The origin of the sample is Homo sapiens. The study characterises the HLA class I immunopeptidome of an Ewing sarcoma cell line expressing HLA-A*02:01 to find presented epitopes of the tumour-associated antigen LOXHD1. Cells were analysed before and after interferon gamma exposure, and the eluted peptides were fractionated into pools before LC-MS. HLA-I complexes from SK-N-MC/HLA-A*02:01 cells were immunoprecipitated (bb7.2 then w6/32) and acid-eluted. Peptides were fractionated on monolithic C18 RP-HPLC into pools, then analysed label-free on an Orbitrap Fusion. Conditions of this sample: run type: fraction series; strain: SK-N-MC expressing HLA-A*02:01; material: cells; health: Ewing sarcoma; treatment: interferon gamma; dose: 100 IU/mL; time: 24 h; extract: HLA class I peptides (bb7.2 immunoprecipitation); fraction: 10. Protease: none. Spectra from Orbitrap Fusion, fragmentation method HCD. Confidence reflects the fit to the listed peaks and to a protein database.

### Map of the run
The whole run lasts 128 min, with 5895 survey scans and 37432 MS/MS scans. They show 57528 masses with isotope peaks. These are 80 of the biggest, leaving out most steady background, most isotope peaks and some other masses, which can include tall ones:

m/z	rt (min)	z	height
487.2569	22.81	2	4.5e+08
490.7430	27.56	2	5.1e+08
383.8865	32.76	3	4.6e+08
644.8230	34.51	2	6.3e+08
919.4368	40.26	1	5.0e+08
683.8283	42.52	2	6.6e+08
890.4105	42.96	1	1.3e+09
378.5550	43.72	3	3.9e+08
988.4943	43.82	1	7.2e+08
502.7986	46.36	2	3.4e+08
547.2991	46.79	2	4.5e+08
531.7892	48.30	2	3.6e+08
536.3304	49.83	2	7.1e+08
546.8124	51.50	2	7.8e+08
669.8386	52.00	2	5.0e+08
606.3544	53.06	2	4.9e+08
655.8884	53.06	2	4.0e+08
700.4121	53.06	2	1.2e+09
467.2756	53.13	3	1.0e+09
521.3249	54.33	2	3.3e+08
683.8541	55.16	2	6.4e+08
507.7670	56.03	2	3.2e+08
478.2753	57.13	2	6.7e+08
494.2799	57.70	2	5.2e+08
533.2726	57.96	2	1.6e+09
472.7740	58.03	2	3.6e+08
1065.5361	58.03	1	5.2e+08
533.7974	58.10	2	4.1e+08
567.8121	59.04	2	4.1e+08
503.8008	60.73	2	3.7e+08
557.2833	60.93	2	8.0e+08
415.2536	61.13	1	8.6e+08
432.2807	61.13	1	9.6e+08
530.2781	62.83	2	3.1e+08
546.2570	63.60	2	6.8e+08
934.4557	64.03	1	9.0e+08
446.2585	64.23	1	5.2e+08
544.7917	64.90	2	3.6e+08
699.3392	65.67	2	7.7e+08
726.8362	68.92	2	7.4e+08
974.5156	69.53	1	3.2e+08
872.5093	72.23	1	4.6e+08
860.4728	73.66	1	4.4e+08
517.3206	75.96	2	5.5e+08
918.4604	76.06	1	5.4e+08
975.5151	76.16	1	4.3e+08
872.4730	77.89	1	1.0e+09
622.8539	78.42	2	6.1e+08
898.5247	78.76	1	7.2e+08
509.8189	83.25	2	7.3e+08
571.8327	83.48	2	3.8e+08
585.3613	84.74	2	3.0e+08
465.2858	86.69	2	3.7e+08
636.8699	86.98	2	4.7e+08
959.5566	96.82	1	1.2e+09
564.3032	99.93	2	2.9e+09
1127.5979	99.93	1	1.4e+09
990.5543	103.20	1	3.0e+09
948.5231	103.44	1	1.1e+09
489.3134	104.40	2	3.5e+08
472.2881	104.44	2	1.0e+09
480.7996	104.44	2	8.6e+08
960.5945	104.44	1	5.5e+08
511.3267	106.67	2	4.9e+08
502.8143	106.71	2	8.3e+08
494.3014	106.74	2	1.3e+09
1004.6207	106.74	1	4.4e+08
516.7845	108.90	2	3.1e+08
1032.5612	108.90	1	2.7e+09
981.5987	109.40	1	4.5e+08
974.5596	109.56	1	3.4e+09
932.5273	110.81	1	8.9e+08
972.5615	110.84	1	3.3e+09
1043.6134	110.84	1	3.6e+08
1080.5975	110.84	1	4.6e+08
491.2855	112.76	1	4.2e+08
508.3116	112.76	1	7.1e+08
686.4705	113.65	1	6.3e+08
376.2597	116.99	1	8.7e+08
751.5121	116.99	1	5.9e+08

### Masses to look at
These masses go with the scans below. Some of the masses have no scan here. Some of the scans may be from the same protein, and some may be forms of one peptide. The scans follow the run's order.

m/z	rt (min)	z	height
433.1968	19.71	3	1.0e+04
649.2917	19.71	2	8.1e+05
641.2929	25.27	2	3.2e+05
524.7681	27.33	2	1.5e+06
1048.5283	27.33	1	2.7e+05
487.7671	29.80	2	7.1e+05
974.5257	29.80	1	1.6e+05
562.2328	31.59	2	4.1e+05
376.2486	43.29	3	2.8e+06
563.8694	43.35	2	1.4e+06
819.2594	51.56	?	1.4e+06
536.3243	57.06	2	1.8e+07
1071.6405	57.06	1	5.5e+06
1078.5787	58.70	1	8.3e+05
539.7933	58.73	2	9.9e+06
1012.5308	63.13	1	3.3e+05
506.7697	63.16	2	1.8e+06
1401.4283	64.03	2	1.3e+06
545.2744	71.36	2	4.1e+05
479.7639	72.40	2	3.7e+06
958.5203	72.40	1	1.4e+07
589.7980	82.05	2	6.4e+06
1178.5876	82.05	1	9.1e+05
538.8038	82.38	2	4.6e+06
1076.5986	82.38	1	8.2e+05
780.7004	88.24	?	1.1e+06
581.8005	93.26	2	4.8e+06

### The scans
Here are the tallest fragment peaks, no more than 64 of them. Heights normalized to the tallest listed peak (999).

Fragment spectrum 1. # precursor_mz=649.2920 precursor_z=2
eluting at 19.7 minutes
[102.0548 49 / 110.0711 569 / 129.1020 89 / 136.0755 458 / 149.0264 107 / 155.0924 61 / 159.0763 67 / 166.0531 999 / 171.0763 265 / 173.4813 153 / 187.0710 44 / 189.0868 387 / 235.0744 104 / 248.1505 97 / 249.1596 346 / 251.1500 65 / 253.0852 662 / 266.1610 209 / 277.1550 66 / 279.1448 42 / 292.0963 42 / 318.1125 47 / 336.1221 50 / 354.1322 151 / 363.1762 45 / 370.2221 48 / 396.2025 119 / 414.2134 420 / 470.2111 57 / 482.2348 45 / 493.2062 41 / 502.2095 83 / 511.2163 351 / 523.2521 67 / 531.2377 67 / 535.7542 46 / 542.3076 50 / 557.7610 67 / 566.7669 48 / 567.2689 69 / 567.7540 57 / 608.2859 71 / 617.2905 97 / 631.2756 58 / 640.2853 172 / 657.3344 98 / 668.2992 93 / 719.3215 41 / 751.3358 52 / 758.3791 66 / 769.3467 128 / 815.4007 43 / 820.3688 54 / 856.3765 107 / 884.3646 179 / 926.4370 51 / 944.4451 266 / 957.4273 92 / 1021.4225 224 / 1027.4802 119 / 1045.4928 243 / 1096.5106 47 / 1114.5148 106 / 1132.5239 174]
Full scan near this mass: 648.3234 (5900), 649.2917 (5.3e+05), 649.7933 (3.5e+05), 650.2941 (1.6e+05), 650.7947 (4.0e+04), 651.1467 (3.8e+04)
Putative IDs:
1) YLHKDTGETSM[Oxidation] [0.99]
Peaks accounted for: y1 = 166.0531, y2 = 253.0852, immonium H = 110.0711, immonium Y = 136.0755, b3 = 414.2134, y2-CH4SO = 189.0868, y9++ = 511.2163, a2 = 249.1596, b8 = 944.4451, b9 = 1045.4928, y9 = 1021.4225, int. HK = 266.1610, y8 = 884.3646, b10 = 1132.5239, p-H2O++ = 640.2853, y3 = 354.1322, b3-H2O = 396.2025, b9-H2O = 1027.4802, b10-H2O = 1114.5148, y2-H2O = 235.0744, b5 = 657.3344, p-CH4SO++ = 617.2905, y9-CH4SO = 957.4273, y9-H2O++ = 502.2095, b10-H2O++ = 557.7610, int. TG = 159.0763, b9++ = 523.2521, b2 = 277.1550, b6 = 758.3791, int. LH = 251.1500, y10++ = 567.7540, y8-CH4SO = 820.3688, b8-H2O = 926.4370, y3-H2O = 336.1221, b4 = 542.3076, immonium E = 102.0548, b10++ = 566.7669, y10-CH4SO++ = 535.7542, int. HKDT = 482.2348, int. GE = 187.0710, b7 = 815.4007

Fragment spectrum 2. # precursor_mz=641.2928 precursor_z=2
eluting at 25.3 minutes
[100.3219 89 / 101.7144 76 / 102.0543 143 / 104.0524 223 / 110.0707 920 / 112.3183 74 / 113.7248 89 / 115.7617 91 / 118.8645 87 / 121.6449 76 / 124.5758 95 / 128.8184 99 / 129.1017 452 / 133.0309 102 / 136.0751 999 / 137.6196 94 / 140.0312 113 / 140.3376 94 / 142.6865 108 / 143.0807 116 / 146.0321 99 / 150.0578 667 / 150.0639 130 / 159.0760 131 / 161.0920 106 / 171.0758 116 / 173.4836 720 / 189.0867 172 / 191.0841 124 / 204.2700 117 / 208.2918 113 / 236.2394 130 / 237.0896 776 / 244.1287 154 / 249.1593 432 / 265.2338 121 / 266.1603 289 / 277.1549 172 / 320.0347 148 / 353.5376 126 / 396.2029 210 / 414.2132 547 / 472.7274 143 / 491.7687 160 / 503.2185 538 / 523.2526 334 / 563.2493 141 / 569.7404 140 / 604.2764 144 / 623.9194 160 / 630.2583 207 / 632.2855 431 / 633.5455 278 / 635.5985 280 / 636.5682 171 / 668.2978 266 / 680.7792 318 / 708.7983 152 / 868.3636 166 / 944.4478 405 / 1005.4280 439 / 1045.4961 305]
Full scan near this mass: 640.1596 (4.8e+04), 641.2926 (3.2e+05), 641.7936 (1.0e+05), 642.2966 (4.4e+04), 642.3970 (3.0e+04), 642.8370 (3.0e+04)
Compared with scan 1, the neutral mass is about 16.00 Da lighter. Recurring here: that scan's b2, b3, b8, b9 and b9++. Moved by the same mass, divided by the ion's charge: scan 1's y1 to 150.0578, y2 to 237.0896, y8 to 868.3636, y9 to 1005.4280, y9++ to 503.2185.
Putative IDs:
1) YLHKDTGETSM [0.98]
Peaks accounted for: immonium Y = 136.0751, immonium H = 110.0707, y2 = 237.0896, y1 = 150.0578, b3 = 414.2132, y9++ = 503.2185, y9 = 1005.4280, a2 = 249.1593, p-H2O++ = 632.2855, b8 = 944.4478, b9++ = 523.2526, b9 = 1045.4961, int. HK = 266.1603, immonium M = 104.0524, b3-H2O = 396.2029, int. TS = 189.0867, b2 = 277.1549, y8 = 868.3636, int. KD = 244.1287, immonium E = 102.0543, b8++ = 472.7274, int. TG = 159.0760, int. TS-H2O = 171.0758, int. TS-CO = 161.0920

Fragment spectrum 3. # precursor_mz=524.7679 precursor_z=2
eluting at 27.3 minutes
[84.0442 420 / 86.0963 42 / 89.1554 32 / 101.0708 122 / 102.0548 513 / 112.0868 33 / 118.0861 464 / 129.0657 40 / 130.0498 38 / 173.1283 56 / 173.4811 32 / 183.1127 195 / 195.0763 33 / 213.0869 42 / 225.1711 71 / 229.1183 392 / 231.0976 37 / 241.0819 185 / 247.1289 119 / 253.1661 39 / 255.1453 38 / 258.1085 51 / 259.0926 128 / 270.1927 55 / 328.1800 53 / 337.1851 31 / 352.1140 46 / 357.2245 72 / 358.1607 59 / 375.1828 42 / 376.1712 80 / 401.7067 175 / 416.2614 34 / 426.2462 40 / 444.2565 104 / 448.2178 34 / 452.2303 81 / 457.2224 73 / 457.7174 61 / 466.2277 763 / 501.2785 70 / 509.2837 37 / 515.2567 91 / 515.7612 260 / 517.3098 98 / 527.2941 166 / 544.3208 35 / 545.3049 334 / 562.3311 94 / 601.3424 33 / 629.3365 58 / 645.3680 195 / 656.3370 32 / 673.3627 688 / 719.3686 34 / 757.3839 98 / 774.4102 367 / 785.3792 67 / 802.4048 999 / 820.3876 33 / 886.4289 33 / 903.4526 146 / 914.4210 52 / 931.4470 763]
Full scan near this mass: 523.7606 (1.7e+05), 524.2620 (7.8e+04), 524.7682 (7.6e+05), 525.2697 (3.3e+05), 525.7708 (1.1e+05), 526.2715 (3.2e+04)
Putative IDs:
1) RLSSTQEEV [0.99]
Peaks accounted for: b7 = 802.4048, b8++ = 466.2277, b8 = 931.4470, b6 = 673.3627, immonium E = 102.0548, y1 = 118.0861, immonium E-H2O = 84.0442, y2-H2O = 229.1183, a7 = 774.4102, b5 = 545.3049, p-H2O++ = 515.7612, a6 = 645.3680, int. EE-H2O = 241.0819, b7++ = 401.7067, b5-H2O = 527.2941, a8 = 903.4526, int. EE = 259.0926, immonium Q = 101.0708, y2 = 247.1289, b4 = 444.2565, a5 = 517.3098, y3 = 376.1712, b8-H2O++ = 457.2224, b3 = 357.2245, b7-NH3 = 785.3792, b8-NH3++ = 457.7174, y3-H2O = 358.1607, b2 = 270.1927, b6-H2O++ = 328.1800, b8-NH3 = 914.4210, int. QE = 258.1085, immonium L/I = 86.0963, b4-H2O = 426.2462, b2-NH3 = 253.1661, int. EE-CO = 231.0976, a4 = 416.2614, immonium R-NH3 = 112.0868, b6-NH3 = 656.3370, b6++ = 337.1851

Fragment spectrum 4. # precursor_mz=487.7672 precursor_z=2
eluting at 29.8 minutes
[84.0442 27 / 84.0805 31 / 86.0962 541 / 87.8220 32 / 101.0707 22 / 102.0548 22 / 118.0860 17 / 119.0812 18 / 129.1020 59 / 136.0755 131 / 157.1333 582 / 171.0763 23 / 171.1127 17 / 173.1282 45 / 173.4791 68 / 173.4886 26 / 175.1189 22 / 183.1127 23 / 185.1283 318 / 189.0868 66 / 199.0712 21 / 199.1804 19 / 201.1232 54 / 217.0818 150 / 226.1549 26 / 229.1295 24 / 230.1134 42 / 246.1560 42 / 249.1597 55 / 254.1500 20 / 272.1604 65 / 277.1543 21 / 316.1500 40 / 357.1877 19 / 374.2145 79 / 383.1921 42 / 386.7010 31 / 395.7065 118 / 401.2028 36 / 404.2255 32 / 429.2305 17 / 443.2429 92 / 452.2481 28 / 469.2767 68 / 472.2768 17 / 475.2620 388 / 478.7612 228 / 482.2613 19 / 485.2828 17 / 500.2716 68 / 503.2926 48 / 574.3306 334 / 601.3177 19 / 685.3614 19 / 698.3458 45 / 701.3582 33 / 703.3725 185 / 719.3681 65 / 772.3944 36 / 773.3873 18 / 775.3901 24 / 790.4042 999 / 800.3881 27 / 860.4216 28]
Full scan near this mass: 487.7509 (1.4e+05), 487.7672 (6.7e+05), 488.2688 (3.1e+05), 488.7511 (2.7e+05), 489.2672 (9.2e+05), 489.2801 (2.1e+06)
Putative IDs:
1) ALSEVTQRA [0.99]
Peaks accounted for: y7 = 790.4042, a2 = 157.1333, immonium L/I = 86.0962, y4 = 475.2620, y5 = 574.3306, b2 = 185.1283, p-H2O++ = 478.7612, y6 = 703.3725, int. SE = 217.0818, y7++ = 395.7065, b8++ = 443.2429, y3 = 374.2145, b5 = 500.2716, int. SE-CO = 189.0868, b3 = 272.1604, int. LS = 201.1232, int. LS-CO = 173.1282, int. TQ = 230.1134, b4-H2O = 383.1921, y2 = 246.1560, int. SEV = 316.1500, b4 = 401.2028, y7-H2O = 772.3944, y7-H2O++ = 386.7010, y8++ = 452.2481, immonium E-H2O = 84.0442, y2-NH3 = 229.1295, int. LS-H2O = 183.1127, immonium Q = 101.0707, immonium E = 102.0548, int. SE-H2O = 199.0712, b3-H2O = 254.1500, y6-H2O = 685.3614, b6 = 601.3177, b5-H2O = 482.2613, y3-NH3 = 357.1877, int. VTQR = 485.2828, a5 = 472.2768

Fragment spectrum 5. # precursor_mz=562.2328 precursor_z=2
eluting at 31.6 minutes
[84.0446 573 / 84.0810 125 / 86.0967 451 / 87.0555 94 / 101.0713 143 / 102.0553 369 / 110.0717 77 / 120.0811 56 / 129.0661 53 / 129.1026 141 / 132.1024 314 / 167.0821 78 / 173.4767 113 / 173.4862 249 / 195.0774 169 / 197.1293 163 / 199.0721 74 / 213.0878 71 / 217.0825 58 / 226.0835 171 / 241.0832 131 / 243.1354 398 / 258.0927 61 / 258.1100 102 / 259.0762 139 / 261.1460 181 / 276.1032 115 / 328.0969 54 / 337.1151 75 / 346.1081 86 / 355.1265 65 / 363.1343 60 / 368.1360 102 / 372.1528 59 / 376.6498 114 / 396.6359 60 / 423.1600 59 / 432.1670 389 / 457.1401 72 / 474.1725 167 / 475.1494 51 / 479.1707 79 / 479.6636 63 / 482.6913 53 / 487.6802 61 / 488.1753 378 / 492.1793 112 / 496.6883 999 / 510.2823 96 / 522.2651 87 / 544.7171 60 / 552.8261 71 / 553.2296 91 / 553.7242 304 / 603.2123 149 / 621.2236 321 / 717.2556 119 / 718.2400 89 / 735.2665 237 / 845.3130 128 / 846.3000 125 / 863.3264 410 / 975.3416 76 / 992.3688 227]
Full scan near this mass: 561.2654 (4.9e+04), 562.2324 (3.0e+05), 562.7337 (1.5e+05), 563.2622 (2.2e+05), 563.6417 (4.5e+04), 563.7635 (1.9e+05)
Putative IDs:
1) QM[Oxidation]SEENQEL [0.99]
Peaks accounted for: immonium E-H2O = 84.0446, immonium L/I = 86.0967, b7 = 863.3264, y2-H2O = 243.1354, immonium E = 102.0553, b5 = 621.2236, y1 = 132.1024, p-NH3++ = 553.7242, b6 = 735.2665, b8 = 992.3688, y2 = 261.1460, b4-H2O = 474.1725, b5-H2O = 603.2123, a1 = 101.0713, b2-NH3 = 259.0762, b7-H2O = 845.3130, b7-NH3 = 846.3000, b6-H2O = 717.2556, b2 = 276.1032, b4 = 492.1793, int. QE = 258.1100, immonium N = 87.0555, p-H2O++ = 553.2296, b6-NH3 = 718.2400, b3-NH3 = 346.1081, b8-NH3 = 975.3416, int. SE-H2O = 199.0721, b2-H2O = 258.0927, b3 = 363.1343, int. ENQ = 372.1528, int. SE = 217.0825, b4-NH3 = 475.1494

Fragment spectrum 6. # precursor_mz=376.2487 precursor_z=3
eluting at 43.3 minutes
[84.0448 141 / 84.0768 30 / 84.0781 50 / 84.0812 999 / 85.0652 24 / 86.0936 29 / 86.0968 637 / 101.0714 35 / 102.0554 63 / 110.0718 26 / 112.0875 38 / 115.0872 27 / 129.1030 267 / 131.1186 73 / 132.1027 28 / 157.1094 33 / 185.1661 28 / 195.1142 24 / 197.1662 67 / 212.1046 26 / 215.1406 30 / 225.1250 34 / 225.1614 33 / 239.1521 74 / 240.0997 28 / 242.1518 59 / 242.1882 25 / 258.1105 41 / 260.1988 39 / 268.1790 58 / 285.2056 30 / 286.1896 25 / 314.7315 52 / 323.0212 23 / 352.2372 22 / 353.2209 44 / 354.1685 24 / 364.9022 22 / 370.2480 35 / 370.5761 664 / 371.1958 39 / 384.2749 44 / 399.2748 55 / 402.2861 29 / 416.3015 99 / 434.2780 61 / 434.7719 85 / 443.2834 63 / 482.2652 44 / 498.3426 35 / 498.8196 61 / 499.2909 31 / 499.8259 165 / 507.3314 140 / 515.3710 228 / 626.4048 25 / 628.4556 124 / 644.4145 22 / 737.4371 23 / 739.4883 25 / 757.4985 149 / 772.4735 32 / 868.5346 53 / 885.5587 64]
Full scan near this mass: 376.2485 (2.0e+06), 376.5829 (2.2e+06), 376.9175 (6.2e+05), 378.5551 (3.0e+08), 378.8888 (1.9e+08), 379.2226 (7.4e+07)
Putative IDs:
1) KLQELVRKL [0.99]
Peaks accounted for: immonium K-NH3 = 84.0812, p-NH3+++ = 370.5761, immonium L/I = 86.0968, y4 = 515.3710, y8++ = 499.8259, y6 = 757.4985, immonium E-H2O = 84.0448, y5 = 628.4556, y3 = 416.3015, y7-NH3++ = 434.7719, y7 = 885.5587, y7++ = 443.2834, immonium E = 102.0554, b7++ = 434.2780, int. LQ = 242.1518, y3-NH3 = 399.2748, y7-NH3 = 868.5346, y5++ = 314.7315, b3-NH3 = 353.2209, b4-NH3 = 482.2652, int. VRK = 384.2749, int. QE = 258.1105, int. LQE = 371.1958, y2 = 260.1988, immonium R-NH3 = 112.0875, immonium Q = 101.0714, y4-NH3 = 498.3426, b3 = 370.2480, b2-NH3 = 225.1614, b4 = 499.2909, int. RK = 285.2056, y1 = 132.1027, int. QE-H2O = 240.0997, y6-H2O = 739.4883, b2 = 242.1882, b3-H2O = 352.2372

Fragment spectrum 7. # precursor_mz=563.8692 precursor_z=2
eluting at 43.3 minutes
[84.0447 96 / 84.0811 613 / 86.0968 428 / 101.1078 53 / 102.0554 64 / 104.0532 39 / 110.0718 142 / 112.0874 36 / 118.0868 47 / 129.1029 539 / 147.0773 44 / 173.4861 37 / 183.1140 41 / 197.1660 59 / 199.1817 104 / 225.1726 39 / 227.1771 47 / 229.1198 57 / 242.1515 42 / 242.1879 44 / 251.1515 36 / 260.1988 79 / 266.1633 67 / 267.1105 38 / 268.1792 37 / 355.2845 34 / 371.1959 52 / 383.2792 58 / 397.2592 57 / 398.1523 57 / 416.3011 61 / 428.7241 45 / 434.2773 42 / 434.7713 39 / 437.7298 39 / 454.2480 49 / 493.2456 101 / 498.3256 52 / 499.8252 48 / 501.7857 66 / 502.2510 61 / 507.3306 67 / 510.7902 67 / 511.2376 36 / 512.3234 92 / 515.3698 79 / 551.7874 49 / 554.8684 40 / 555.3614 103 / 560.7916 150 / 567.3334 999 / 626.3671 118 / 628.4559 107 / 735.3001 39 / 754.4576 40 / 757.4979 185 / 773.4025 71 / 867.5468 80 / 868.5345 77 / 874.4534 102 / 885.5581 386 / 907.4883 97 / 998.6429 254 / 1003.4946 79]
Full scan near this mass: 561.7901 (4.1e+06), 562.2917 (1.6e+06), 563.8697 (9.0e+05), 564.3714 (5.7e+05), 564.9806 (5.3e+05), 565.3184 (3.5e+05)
The same neutral mass as scan 6, in a different charge state and at about the same time. The peaks in common include that scan's b7++, y2, y3, y4, y5, y6, y7 and y8++.
Putative IDs:
1) KLQELVRKL [0.99]
Peaks accounted for: immonium K-NH3 = 84.0811, immonium L/I = 86.0968, y7 = 885.5581, y8 = 998.6429, y6 = 757.4979, y5 = 628.4559, p-NH3++ = 555.3614, immonium E-H2O = 84.0447, b7 = 867.5468, y4 = 515.3698, y2 = 260.1988, y7-NH3 = 868.5345, immonium E = 102.0554, y3 = 416.3011, a1 = 101.1078, b8++ = 498.3256, int. LQE = 371.1959, y8++ = 499.8252, b2 = 242.1879, b7++ = 434.2773, p-H2O++ = 554.8684, y7-NH3++ = 434.7713, immonium R-NH3 = 112.0874

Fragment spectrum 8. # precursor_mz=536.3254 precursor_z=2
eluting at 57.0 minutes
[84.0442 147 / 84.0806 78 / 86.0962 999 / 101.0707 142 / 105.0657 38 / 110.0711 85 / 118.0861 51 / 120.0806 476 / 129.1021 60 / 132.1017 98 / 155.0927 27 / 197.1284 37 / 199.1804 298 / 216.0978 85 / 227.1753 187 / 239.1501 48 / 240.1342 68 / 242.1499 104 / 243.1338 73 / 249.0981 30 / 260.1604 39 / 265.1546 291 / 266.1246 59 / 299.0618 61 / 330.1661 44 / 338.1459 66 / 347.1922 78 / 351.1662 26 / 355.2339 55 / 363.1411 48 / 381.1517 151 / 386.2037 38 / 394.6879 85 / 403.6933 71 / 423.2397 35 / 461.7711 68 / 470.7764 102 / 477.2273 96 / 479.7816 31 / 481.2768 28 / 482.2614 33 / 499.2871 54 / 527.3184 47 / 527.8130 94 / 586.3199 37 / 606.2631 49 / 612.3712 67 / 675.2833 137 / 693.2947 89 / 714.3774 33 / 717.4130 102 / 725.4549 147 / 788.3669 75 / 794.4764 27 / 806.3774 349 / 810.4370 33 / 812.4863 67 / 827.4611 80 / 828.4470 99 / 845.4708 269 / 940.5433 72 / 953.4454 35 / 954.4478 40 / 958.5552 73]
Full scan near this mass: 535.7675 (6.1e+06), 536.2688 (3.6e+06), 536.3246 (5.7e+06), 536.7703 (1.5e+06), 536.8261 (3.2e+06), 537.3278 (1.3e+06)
Putative IDs:
1) ILQKELSQL [0.99]
Peaks accounted for: immonium L/I = 86.0962, a2 = 199.1804, y7 = 845.4708, b2 = 227.1753, b6 = 725.4549, immonium E-H2O = 84.0442, immonium Q = 101.0707, y2-H2O = 242.1499, b8++ = 470.7764, y6 = 717.4130, y7-NH3 = 828.4470, y1 = 132.1017, p-NH3++ = 527.8130, int. SQ = 216.0978, y7-H2O = 827.4611, y3 = 347.1922, immonium K-NH3 = 84.0806, y8 = 958.5552, y2-NH3 = 243.1338, b8 = 940.5433, b8-H2O++ = 461.7711, b7 = 812.4863, b5 = 612.3712, b3 = 355.2339, int. LQKE = 499.2871, p-H2O++ = 527.3184, y3-NH3 = 330.1661, y2 = 260.1604, int. QKE = 386.2037, y7++ = 423.2397, y8++ = 479.7816, b7-H2O = 794.4764
Probably co-isolated: HQDPQSIFV [z=2] - y1 = 118.0861, y2 = 265.1546, b2 = 266.1246, b3 = 381.1517, b5 = 606.2631, b6 = 693.2947, b7 = 806.3774, b8 = 953.4454

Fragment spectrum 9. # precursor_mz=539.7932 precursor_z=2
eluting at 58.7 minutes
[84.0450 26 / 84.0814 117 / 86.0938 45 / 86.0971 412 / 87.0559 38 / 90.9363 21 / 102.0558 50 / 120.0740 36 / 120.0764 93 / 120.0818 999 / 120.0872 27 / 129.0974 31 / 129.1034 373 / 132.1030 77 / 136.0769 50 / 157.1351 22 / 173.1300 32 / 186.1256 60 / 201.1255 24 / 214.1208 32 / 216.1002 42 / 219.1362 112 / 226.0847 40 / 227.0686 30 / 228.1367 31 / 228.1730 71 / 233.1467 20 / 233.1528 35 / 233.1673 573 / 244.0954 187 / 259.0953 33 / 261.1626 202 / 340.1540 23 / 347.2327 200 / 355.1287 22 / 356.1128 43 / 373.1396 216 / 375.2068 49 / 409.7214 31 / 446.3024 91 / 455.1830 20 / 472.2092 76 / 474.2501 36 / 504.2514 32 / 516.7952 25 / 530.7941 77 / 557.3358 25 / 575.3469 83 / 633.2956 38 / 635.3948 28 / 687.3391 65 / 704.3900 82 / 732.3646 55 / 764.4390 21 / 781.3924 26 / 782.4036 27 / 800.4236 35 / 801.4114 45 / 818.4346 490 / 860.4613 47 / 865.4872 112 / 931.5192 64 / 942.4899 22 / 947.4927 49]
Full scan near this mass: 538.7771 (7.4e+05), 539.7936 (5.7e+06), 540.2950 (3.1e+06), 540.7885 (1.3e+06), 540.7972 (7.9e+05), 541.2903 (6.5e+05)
Putative IDs:
1) FLNEEVKSL [0.99]
Peaks accounted for: immonium F = 120.0818, a2 = 233.1673, y7 = 818.4346, immonium L/I = 86.0971, int. NEE = 373.1396, b2 = 261.1626, y3 = 347.2327, int. NE = 244.0954, immonium K-NH3 = 84.0814, y2 = 219.1362, y4 = 446.3024, y5 = 575.3469, y6 = 704.3900, p-H2O++ = 530.7941, y1 = 132.1030, int. NEEV = 472.2092, int. VK = 228.1730, y8 = 931.5192, b6 = 732.3646, immonium E = 102.0558, b8 = 947.4927, b3 = 375.2068, b7 = 860.4613, y7-NH3 = 801.4114, int. NE-CO = 216.1002, int. NE-H2O = 226.0847, b5 = 633.2956, immonium N = 87.0559, b8++ = 474.2501, y7-H2O = 800.4236, int. EE = 259.0953, b4 = 504.2514, int. LN = 228.1367, y7++ = 409.7214, immonium E-H2O = 84.0450, y5-H2O = 557.3358, y2-H2O = 201.1255, int. NEE-H2O = 355.1287

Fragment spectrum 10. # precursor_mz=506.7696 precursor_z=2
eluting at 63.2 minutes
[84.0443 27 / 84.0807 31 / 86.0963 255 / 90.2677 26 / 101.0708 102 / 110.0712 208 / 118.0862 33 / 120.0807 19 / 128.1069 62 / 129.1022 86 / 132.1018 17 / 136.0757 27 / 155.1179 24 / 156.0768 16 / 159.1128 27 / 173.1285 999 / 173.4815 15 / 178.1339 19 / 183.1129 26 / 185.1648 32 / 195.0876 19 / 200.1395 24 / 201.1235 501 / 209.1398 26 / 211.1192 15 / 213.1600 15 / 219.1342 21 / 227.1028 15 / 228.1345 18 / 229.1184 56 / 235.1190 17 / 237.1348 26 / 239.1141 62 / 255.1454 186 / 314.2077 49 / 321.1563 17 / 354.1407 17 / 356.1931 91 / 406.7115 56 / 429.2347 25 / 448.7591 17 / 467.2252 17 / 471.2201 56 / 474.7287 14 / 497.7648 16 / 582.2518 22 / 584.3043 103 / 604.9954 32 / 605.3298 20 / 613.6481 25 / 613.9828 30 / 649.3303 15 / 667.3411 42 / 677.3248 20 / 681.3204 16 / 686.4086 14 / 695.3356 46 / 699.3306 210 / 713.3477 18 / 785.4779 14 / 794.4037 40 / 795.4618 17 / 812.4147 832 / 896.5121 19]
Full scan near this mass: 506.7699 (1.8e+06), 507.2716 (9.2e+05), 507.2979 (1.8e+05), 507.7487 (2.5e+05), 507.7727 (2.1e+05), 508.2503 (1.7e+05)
Putative IDs:
1) TVLDLDTHV [0.99]
Peaks accounted for: a2 = 173.1285, y7 = 812.4147, b2 = 201.1235, immonium L/I = 86.0963, y6 = 699.3306, immonium H = 110.0712, y2 = 255.1454, y5 = 584.3043, y3 = 356.1931, int. TH = 239.1141, y4 = 471.2201, int. LD = 229.1184, y7++ = 406.7115, b3 = 314.2077, y7-H2O = 794.4037, y1 = 118.0862, int. VL-CO = 185.1648, y2-H2O = 237.1348, b2-H2O = 183.1129, b4 = 429.2347, int. DTH = 354.1407, int. LDTH = 467.2252, p-H2O++ = 497.7648, y6-H2O = 681.3204, int. VL = 213.1600, int. TH-CO = 211.1192

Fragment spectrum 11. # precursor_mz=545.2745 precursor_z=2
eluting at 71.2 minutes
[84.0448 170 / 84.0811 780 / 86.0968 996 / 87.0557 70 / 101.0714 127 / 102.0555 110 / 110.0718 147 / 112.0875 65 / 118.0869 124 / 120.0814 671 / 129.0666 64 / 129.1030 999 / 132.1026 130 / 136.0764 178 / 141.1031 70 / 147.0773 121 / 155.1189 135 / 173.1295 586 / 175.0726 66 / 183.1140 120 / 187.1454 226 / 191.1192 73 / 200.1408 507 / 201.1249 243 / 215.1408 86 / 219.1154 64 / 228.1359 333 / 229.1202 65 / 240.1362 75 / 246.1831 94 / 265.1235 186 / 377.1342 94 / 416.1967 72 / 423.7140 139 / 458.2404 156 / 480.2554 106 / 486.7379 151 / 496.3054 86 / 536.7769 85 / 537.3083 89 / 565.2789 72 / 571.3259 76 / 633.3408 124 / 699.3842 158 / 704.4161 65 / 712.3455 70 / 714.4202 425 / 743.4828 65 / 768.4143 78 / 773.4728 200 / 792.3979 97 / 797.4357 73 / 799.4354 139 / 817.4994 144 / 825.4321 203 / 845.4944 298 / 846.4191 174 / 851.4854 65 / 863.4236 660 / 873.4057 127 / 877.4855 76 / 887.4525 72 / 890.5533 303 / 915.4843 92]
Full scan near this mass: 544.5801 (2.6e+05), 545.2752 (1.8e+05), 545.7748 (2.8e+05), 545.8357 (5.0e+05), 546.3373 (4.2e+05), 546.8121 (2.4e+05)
Putative IDs:
1) SSFSRFIM[Oxidation]V [0.99]
Peaks accounted for: immonium L/I = 86.0968, immonium F = 120.0814, b7 = 825.4321, y2 = 265.1235, y7++ = 458.2404, b8++ = 486.7379, y1 = 118.0869, a2 = 147.0773, y7 = 915.4843, y6 = 768.4143, a7 = 797.4357, b5 = 565.2789, b6 = 712.3455, b2 = 175.0726, y6-CH4SO = 704.4161, immonium R-NH3 = 112.0875, y7-CH4SO = 851.4854
Probably co-isolated: SLFERLVKV [z=2] - b2 = 201.1249, y2 = 246.1831, b5 = 633.3408, y6 = 743.4828, b7 = 845.4944, y7 = 890.5533

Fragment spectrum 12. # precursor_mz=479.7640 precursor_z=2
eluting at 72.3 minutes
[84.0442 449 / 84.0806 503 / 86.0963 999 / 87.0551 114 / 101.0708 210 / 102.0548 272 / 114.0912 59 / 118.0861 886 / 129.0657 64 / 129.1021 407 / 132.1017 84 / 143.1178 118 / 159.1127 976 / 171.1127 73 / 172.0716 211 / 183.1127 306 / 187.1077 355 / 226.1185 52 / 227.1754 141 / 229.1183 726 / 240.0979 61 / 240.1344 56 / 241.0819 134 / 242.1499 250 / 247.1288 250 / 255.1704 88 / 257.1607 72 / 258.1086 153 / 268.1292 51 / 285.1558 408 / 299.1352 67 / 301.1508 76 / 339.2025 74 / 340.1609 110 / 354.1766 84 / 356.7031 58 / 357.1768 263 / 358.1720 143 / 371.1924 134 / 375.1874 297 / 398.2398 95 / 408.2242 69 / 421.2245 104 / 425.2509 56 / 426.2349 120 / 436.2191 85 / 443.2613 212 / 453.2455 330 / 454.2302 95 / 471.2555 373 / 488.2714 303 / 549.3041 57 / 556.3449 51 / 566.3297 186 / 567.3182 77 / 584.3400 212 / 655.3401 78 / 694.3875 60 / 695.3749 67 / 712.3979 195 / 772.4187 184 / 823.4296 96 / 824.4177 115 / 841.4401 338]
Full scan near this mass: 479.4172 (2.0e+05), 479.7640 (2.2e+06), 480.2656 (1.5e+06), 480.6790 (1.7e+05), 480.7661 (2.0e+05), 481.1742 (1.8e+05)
Putative IDs:
1) SVNGLIQEV [0.99]
Peaks accounted for: immonium L/I = 86.0963, a2 = 159.1127, y1 = 118.0861, y2-H2O = 229.1183, immonium E-H2O = 84.0442, int. NGL = 285.1558, b5 = 471.2555, b2 = 187.1077, b8 = 841.4401, b5-H2O = 453.2455, y4 = 488.2714, y3 = 375.1874, immonium E = 102.0548, y3-H2O = 357.1768, y2 = 247.1288, int. IQ = 242.1499, a5 = 443.2613, b6 = 584.3400, int. NG = 172.0716, immonium Q = 101.0708, b7 = 712.3979, b6-H2O = 566.3297, y7 = 772.4187, int. QE = 258.1086, b4 = 358.1720, int. LI = 227.1754, int. IQE = 371.1924, int. GL-CO = 143.1178, b8-NH3 = 824.4177, immonium N = 87.0551, b4-H2O = 340.1609, b8-H2O = 823.4296, int. NGLI = 398.2398, b5-NH3 = 454.2302, b6-NH3 = 567.3182, b3 = 301.1508, int. GL = 171.1127, b7-NH3 = 695.3749, int. QE-H2O = 240.0979, b7-H2O = 694.3875, a6 = 556.3449

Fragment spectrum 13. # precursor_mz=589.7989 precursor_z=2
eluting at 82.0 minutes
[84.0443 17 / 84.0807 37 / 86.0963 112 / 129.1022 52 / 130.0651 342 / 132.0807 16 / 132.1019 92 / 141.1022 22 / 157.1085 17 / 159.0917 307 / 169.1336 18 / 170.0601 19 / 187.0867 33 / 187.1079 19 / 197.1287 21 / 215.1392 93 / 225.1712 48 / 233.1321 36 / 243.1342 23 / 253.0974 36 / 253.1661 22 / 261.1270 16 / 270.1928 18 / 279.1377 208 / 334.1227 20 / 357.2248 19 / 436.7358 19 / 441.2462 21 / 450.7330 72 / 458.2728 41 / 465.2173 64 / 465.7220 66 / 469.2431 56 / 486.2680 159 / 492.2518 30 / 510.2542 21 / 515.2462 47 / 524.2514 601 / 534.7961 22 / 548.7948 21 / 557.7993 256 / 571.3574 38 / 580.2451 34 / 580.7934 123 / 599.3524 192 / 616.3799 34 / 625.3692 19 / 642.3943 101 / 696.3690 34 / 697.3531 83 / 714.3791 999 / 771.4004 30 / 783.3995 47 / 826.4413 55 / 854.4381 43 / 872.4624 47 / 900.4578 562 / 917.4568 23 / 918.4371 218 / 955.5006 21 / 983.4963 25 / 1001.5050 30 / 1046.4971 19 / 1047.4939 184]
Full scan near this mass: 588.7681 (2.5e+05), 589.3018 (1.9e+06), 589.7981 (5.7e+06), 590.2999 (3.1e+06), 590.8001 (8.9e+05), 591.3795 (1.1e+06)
Putative IDs:
1) RLSELDWM[Oxidation]L [0.99]
Peaks accounted for: b6 = 714.3791, b8++ = 524.2514, b7 = 900.4578, immonium W = 159.0917, p-CH4SO++ = 557.7993, y2 = 279.1377, b5 = 599.3524, b8 = 1047.4939, b4 = 486.2680, p-H2O++ = 580.7934, immonium L/I = 86.0963, y2-CH4SO = 215.1392, y1 = 132.1019, b6-NH3 = 697.3531, b7++ = 450.7330, y3 = 465.2173, b4-NH3 = 469.2431, a7 = 872.4624, b8-H2O++ = 515.2462, a4 = 458.2728, a5 = 571.3574, b6-H2O = 696.3690, y4 = 580.2451, b8-CH4SO = 983.4963, int. EL = 243.1342, b2-NH3 = 253.1661, int. WM[Oxidation] = 334.1227, b3 = 357.2248, b2 = 270.1928, immonium E-H2O = 84.0443, y2-H2O = 261.1270

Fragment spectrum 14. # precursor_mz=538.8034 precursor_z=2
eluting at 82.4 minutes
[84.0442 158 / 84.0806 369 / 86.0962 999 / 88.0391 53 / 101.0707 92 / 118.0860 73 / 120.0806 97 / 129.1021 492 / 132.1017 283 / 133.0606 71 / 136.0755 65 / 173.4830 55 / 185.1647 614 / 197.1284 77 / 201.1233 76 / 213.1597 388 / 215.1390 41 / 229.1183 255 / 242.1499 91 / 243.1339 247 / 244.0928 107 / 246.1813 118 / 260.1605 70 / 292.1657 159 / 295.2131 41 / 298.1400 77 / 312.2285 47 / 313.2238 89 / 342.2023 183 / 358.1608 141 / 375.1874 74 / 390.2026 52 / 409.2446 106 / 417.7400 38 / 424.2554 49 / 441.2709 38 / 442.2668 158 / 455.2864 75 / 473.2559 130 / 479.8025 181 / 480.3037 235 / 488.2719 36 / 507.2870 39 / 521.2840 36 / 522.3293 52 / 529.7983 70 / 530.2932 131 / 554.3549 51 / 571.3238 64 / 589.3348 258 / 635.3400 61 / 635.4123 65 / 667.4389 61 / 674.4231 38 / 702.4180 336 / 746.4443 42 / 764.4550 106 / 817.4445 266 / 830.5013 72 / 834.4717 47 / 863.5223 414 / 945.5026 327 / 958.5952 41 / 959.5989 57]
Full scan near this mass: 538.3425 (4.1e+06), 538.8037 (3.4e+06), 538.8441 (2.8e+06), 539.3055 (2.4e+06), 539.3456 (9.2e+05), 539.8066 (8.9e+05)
Putative IDs:
1) KALEFLDQL [0.99]
Peaks accounted for: immonium L/I = 86.0962, immonium K-NH3 = 84.0806, b6 = 702.4180, b8 = 945.5026, y1 = 132.1017, b7 = 817.4445, b5 = 589.3348, int. LD = 229.1183, y2-NH3 = 243.1339, b4 = 442.2668, immonium E-H2O = 84.0442, y3-NH3 = 358.1608, p-NH3++ = 530.2932, b8++ = 473.2559, int. DQ = 244.0928, immonium F = 120.0806, immonium Q = 101.0707, y2-H2O = 242.1499, b3 = 313.2238, int. LD-CO = 201.1233, y3 = 375.1874, y2 = 260.1605, p-H2O++ = 529.7983, b5-H2O = 571.3238, y5 = 635.3400, immonium D = 88.0391, int. LEF = 390.2026, b4-H2O = 424.2554, b3-H2O = 295.2131, a6 = 674.4231, y4 = 488.2719
Probably co-isolated: VIVELIYKV [z=2] - y1 = 118.0860, b2 = 213.1597, y2 = 246.1813, b3 = 312.2285, y3 = 409.2446, b4 = 441.2709, y4 = 522.3293, b5 = 554.3549, y5 = 635.4123, b6 = 667.4389, y6 = 764.4550, b7 = 830.5013, y7 = 863.5223, b8 = 958.5952

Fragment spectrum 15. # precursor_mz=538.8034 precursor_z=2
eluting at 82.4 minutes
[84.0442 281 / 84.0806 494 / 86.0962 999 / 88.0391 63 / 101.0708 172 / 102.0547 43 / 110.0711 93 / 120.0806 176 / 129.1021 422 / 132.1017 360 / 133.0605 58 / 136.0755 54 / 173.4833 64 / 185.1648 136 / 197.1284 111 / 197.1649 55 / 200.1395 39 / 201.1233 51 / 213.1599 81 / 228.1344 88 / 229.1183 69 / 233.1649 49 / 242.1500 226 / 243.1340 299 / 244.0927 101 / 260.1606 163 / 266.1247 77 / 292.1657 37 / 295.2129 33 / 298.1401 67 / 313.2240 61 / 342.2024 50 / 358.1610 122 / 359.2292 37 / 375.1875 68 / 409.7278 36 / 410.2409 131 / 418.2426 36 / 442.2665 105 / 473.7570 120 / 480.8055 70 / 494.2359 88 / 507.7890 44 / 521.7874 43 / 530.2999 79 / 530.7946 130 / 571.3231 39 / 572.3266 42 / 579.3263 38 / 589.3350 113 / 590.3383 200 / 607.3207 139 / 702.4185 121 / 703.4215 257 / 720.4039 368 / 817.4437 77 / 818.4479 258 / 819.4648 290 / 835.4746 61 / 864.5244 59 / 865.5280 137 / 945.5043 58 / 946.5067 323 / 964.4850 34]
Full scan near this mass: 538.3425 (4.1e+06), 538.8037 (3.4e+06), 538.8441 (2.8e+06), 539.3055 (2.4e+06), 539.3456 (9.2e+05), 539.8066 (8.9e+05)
Same precursor as scan 14 and at about the same time. Shared peaks include that scan's b4, b5, b6, b7, b8, y1, y2 and y3.
Putative IDs:
1) KALEFLDQL [0.99]
Peaks accounted for: immonium L/I = 86.0962, immonium K-NH3 = 84.0806, y1 = 132.1017, y2-NH3 = 243.1340, immonium E-H2O = 84.0442, y2-H2O = 242.1500, immonium F = 120.0806, immonium Q = 101.0708, y2 = 260.1606, y3-NH3 = 358.1610, b6 = 702.4185, b5 = 589.3350, b4 = 442.2665, b7 = 817.4437, y3 = 375.1875, immonium D = 88.0391, b3 = 313.2240, b8 = 945.5043, immonium E = 102.0547, b5-H2O = 571.3231, b2 = 200.1395, b3-H2O = 295.2129

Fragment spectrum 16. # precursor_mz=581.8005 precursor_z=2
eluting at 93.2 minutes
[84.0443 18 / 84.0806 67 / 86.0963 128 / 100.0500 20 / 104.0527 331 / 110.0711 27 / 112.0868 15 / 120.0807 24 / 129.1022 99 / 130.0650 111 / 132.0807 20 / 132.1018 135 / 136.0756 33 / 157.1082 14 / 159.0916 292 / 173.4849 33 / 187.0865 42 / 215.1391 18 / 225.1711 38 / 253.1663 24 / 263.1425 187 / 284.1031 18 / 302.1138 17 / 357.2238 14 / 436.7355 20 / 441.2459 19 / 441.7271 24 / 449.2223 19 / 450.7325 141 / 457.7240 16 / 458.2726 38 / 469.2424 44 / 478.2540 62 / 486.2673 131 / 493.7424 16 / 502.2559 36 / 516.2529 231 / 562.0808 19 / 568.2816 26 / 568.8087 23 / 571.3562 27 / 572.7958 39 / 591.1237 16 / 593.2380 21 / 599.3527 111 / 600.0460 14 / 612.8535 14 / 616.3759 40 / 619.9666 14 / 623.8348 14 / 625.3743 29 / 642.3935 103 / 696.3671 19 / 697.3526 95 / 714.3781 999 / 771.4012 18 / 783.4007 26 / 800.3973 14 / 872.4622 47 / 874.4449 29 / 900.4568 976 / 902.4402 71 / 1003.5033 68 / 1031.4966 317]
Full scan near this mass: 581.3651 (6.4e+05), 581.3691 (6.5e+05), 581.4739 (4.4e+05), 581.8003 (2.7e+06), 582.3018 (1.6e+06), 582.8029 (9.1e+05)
Compared with scan 13, this peptide measures about 16.00 Da lighter. The peaks in common include that scan's b3, b4, b5, b6, b7, b7++ and y1. Moved by the same mass, divided by the ion's charge: that scan's b8 to 1031.4966, b8++ to 516.2529, y2 to 263.1425, y3 to 449.2223.
Putative IDs:
1) RLSELDWML [0.99]
Peaks accounted for: b6 = 714.3781, b7 = 900.4568, immonium M = 104.0527, b8 = 1031.4966, immonium W = 159.0916, b8++ = 516.2529, y2 = 263.1425, b7++ = 450.7325, y1 = 132.1018, b4 = 486.2673, immonium L/I = 86.0963, b5 = 599.3527, b6-NH3 = 697.3526, a8 = 1003.5033, a7 = 872.4622, b4-NH3 = 469.2424, p-H2O++ = 572.7958, a4 = 458.2726, a5 = 571.3562, b2-NH3 = 253.1663, b7-H2O++ = 441.7271, b6-H2O = 696.3671, y3 = 449.2223, immonium E-H2O = 84.0443, int. DW = 302.1138, immonium R-NH3 = 112.0868, b3 = 357.2238

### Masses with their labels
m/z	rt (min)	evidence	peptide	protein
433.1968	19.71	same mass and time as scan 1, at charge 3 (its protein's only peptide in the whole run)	YLHKDTGETSM[Oxidation]	STEAP1 (rests on one peptide)
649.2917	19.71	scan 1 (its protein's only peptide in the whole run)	YLHKDTGETSM[Oxidation]	STEAP1 (rests on one peptide)
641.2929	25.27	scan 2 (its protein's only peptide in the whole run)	YLHKDTGETSM	STEAP1 (rests on one peptide)
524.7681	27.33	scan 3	RLSSTQEEV	CENPF
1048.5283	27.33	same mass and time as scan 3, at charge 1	RLSSTQEEV	CENPF
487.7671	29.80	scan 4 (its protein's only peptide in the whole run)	ALSEVTQRA	KBTBD2 (rests on one peptide)
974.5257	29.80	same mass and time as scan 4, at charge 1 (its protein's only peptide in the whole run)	ALSEVTQRA	KBTBD2 (rests on one peptide)
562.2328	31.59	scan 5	QM[Oxidation]SEENQEL	CENPF
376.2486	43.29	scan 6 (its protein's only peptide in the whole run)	KLQELVRKL	SLAIN1 (rests on one peptide)
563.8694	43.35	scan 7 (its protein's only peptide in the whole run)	KLQELVRKL	SLAIN1 (rests on one peptide)
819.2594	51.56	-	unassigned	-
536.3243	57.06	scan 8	ILQKELSQL	CENPF
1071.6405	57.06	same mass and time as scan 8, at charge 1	ILQKELSQL	CENPF
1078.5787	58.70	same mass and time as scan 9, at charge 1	FLNEEVKSL	AKAP9
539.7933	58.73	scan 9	FLNEEVKSL	AKAP9
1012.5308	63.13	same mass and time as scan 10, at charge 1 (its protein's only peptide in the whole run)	TVLDLDTHV	IER5L (rests on one peptide)
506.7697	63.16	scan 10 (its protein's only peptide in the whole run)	TVLDLDTHV	IER5L (rests on one peptide)
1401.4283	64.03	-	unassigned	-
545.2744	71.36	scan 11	SSFSRFIM[Oxidation]V	HERPUD2
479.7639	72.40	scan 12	SVNGLIQEV	CENPF
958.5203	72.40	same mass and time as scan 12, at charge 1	SVNGLIQEV	CENPF
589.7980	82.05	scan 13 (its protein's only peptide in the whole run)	RLSELDWM[Oxidation]L	CEP95 (rests on one peptide)
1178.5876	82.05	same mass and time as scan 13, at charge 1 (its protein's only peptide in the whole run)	RLSELDWM[Oxidation]L	CEP95 (rests on one peptide)
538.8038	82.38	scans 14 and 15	KALEFLDQL	NCAPD3
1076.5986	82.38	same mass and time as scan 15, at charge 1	KALEFLDQL	NCAPD3
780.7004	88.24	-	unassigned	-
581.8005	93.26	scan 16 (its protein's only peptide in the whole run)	RLSELDWML	CEP95 (rests on one peptide)

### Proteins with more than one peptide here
- Scans 3, 5, 8 and 12: 4 peptides of Centromere protein F (CENPF, P49454). These scans cover residues 2106-2114, 2164-2172, 2502-2510 and 2811-2819 of its 3114 residues.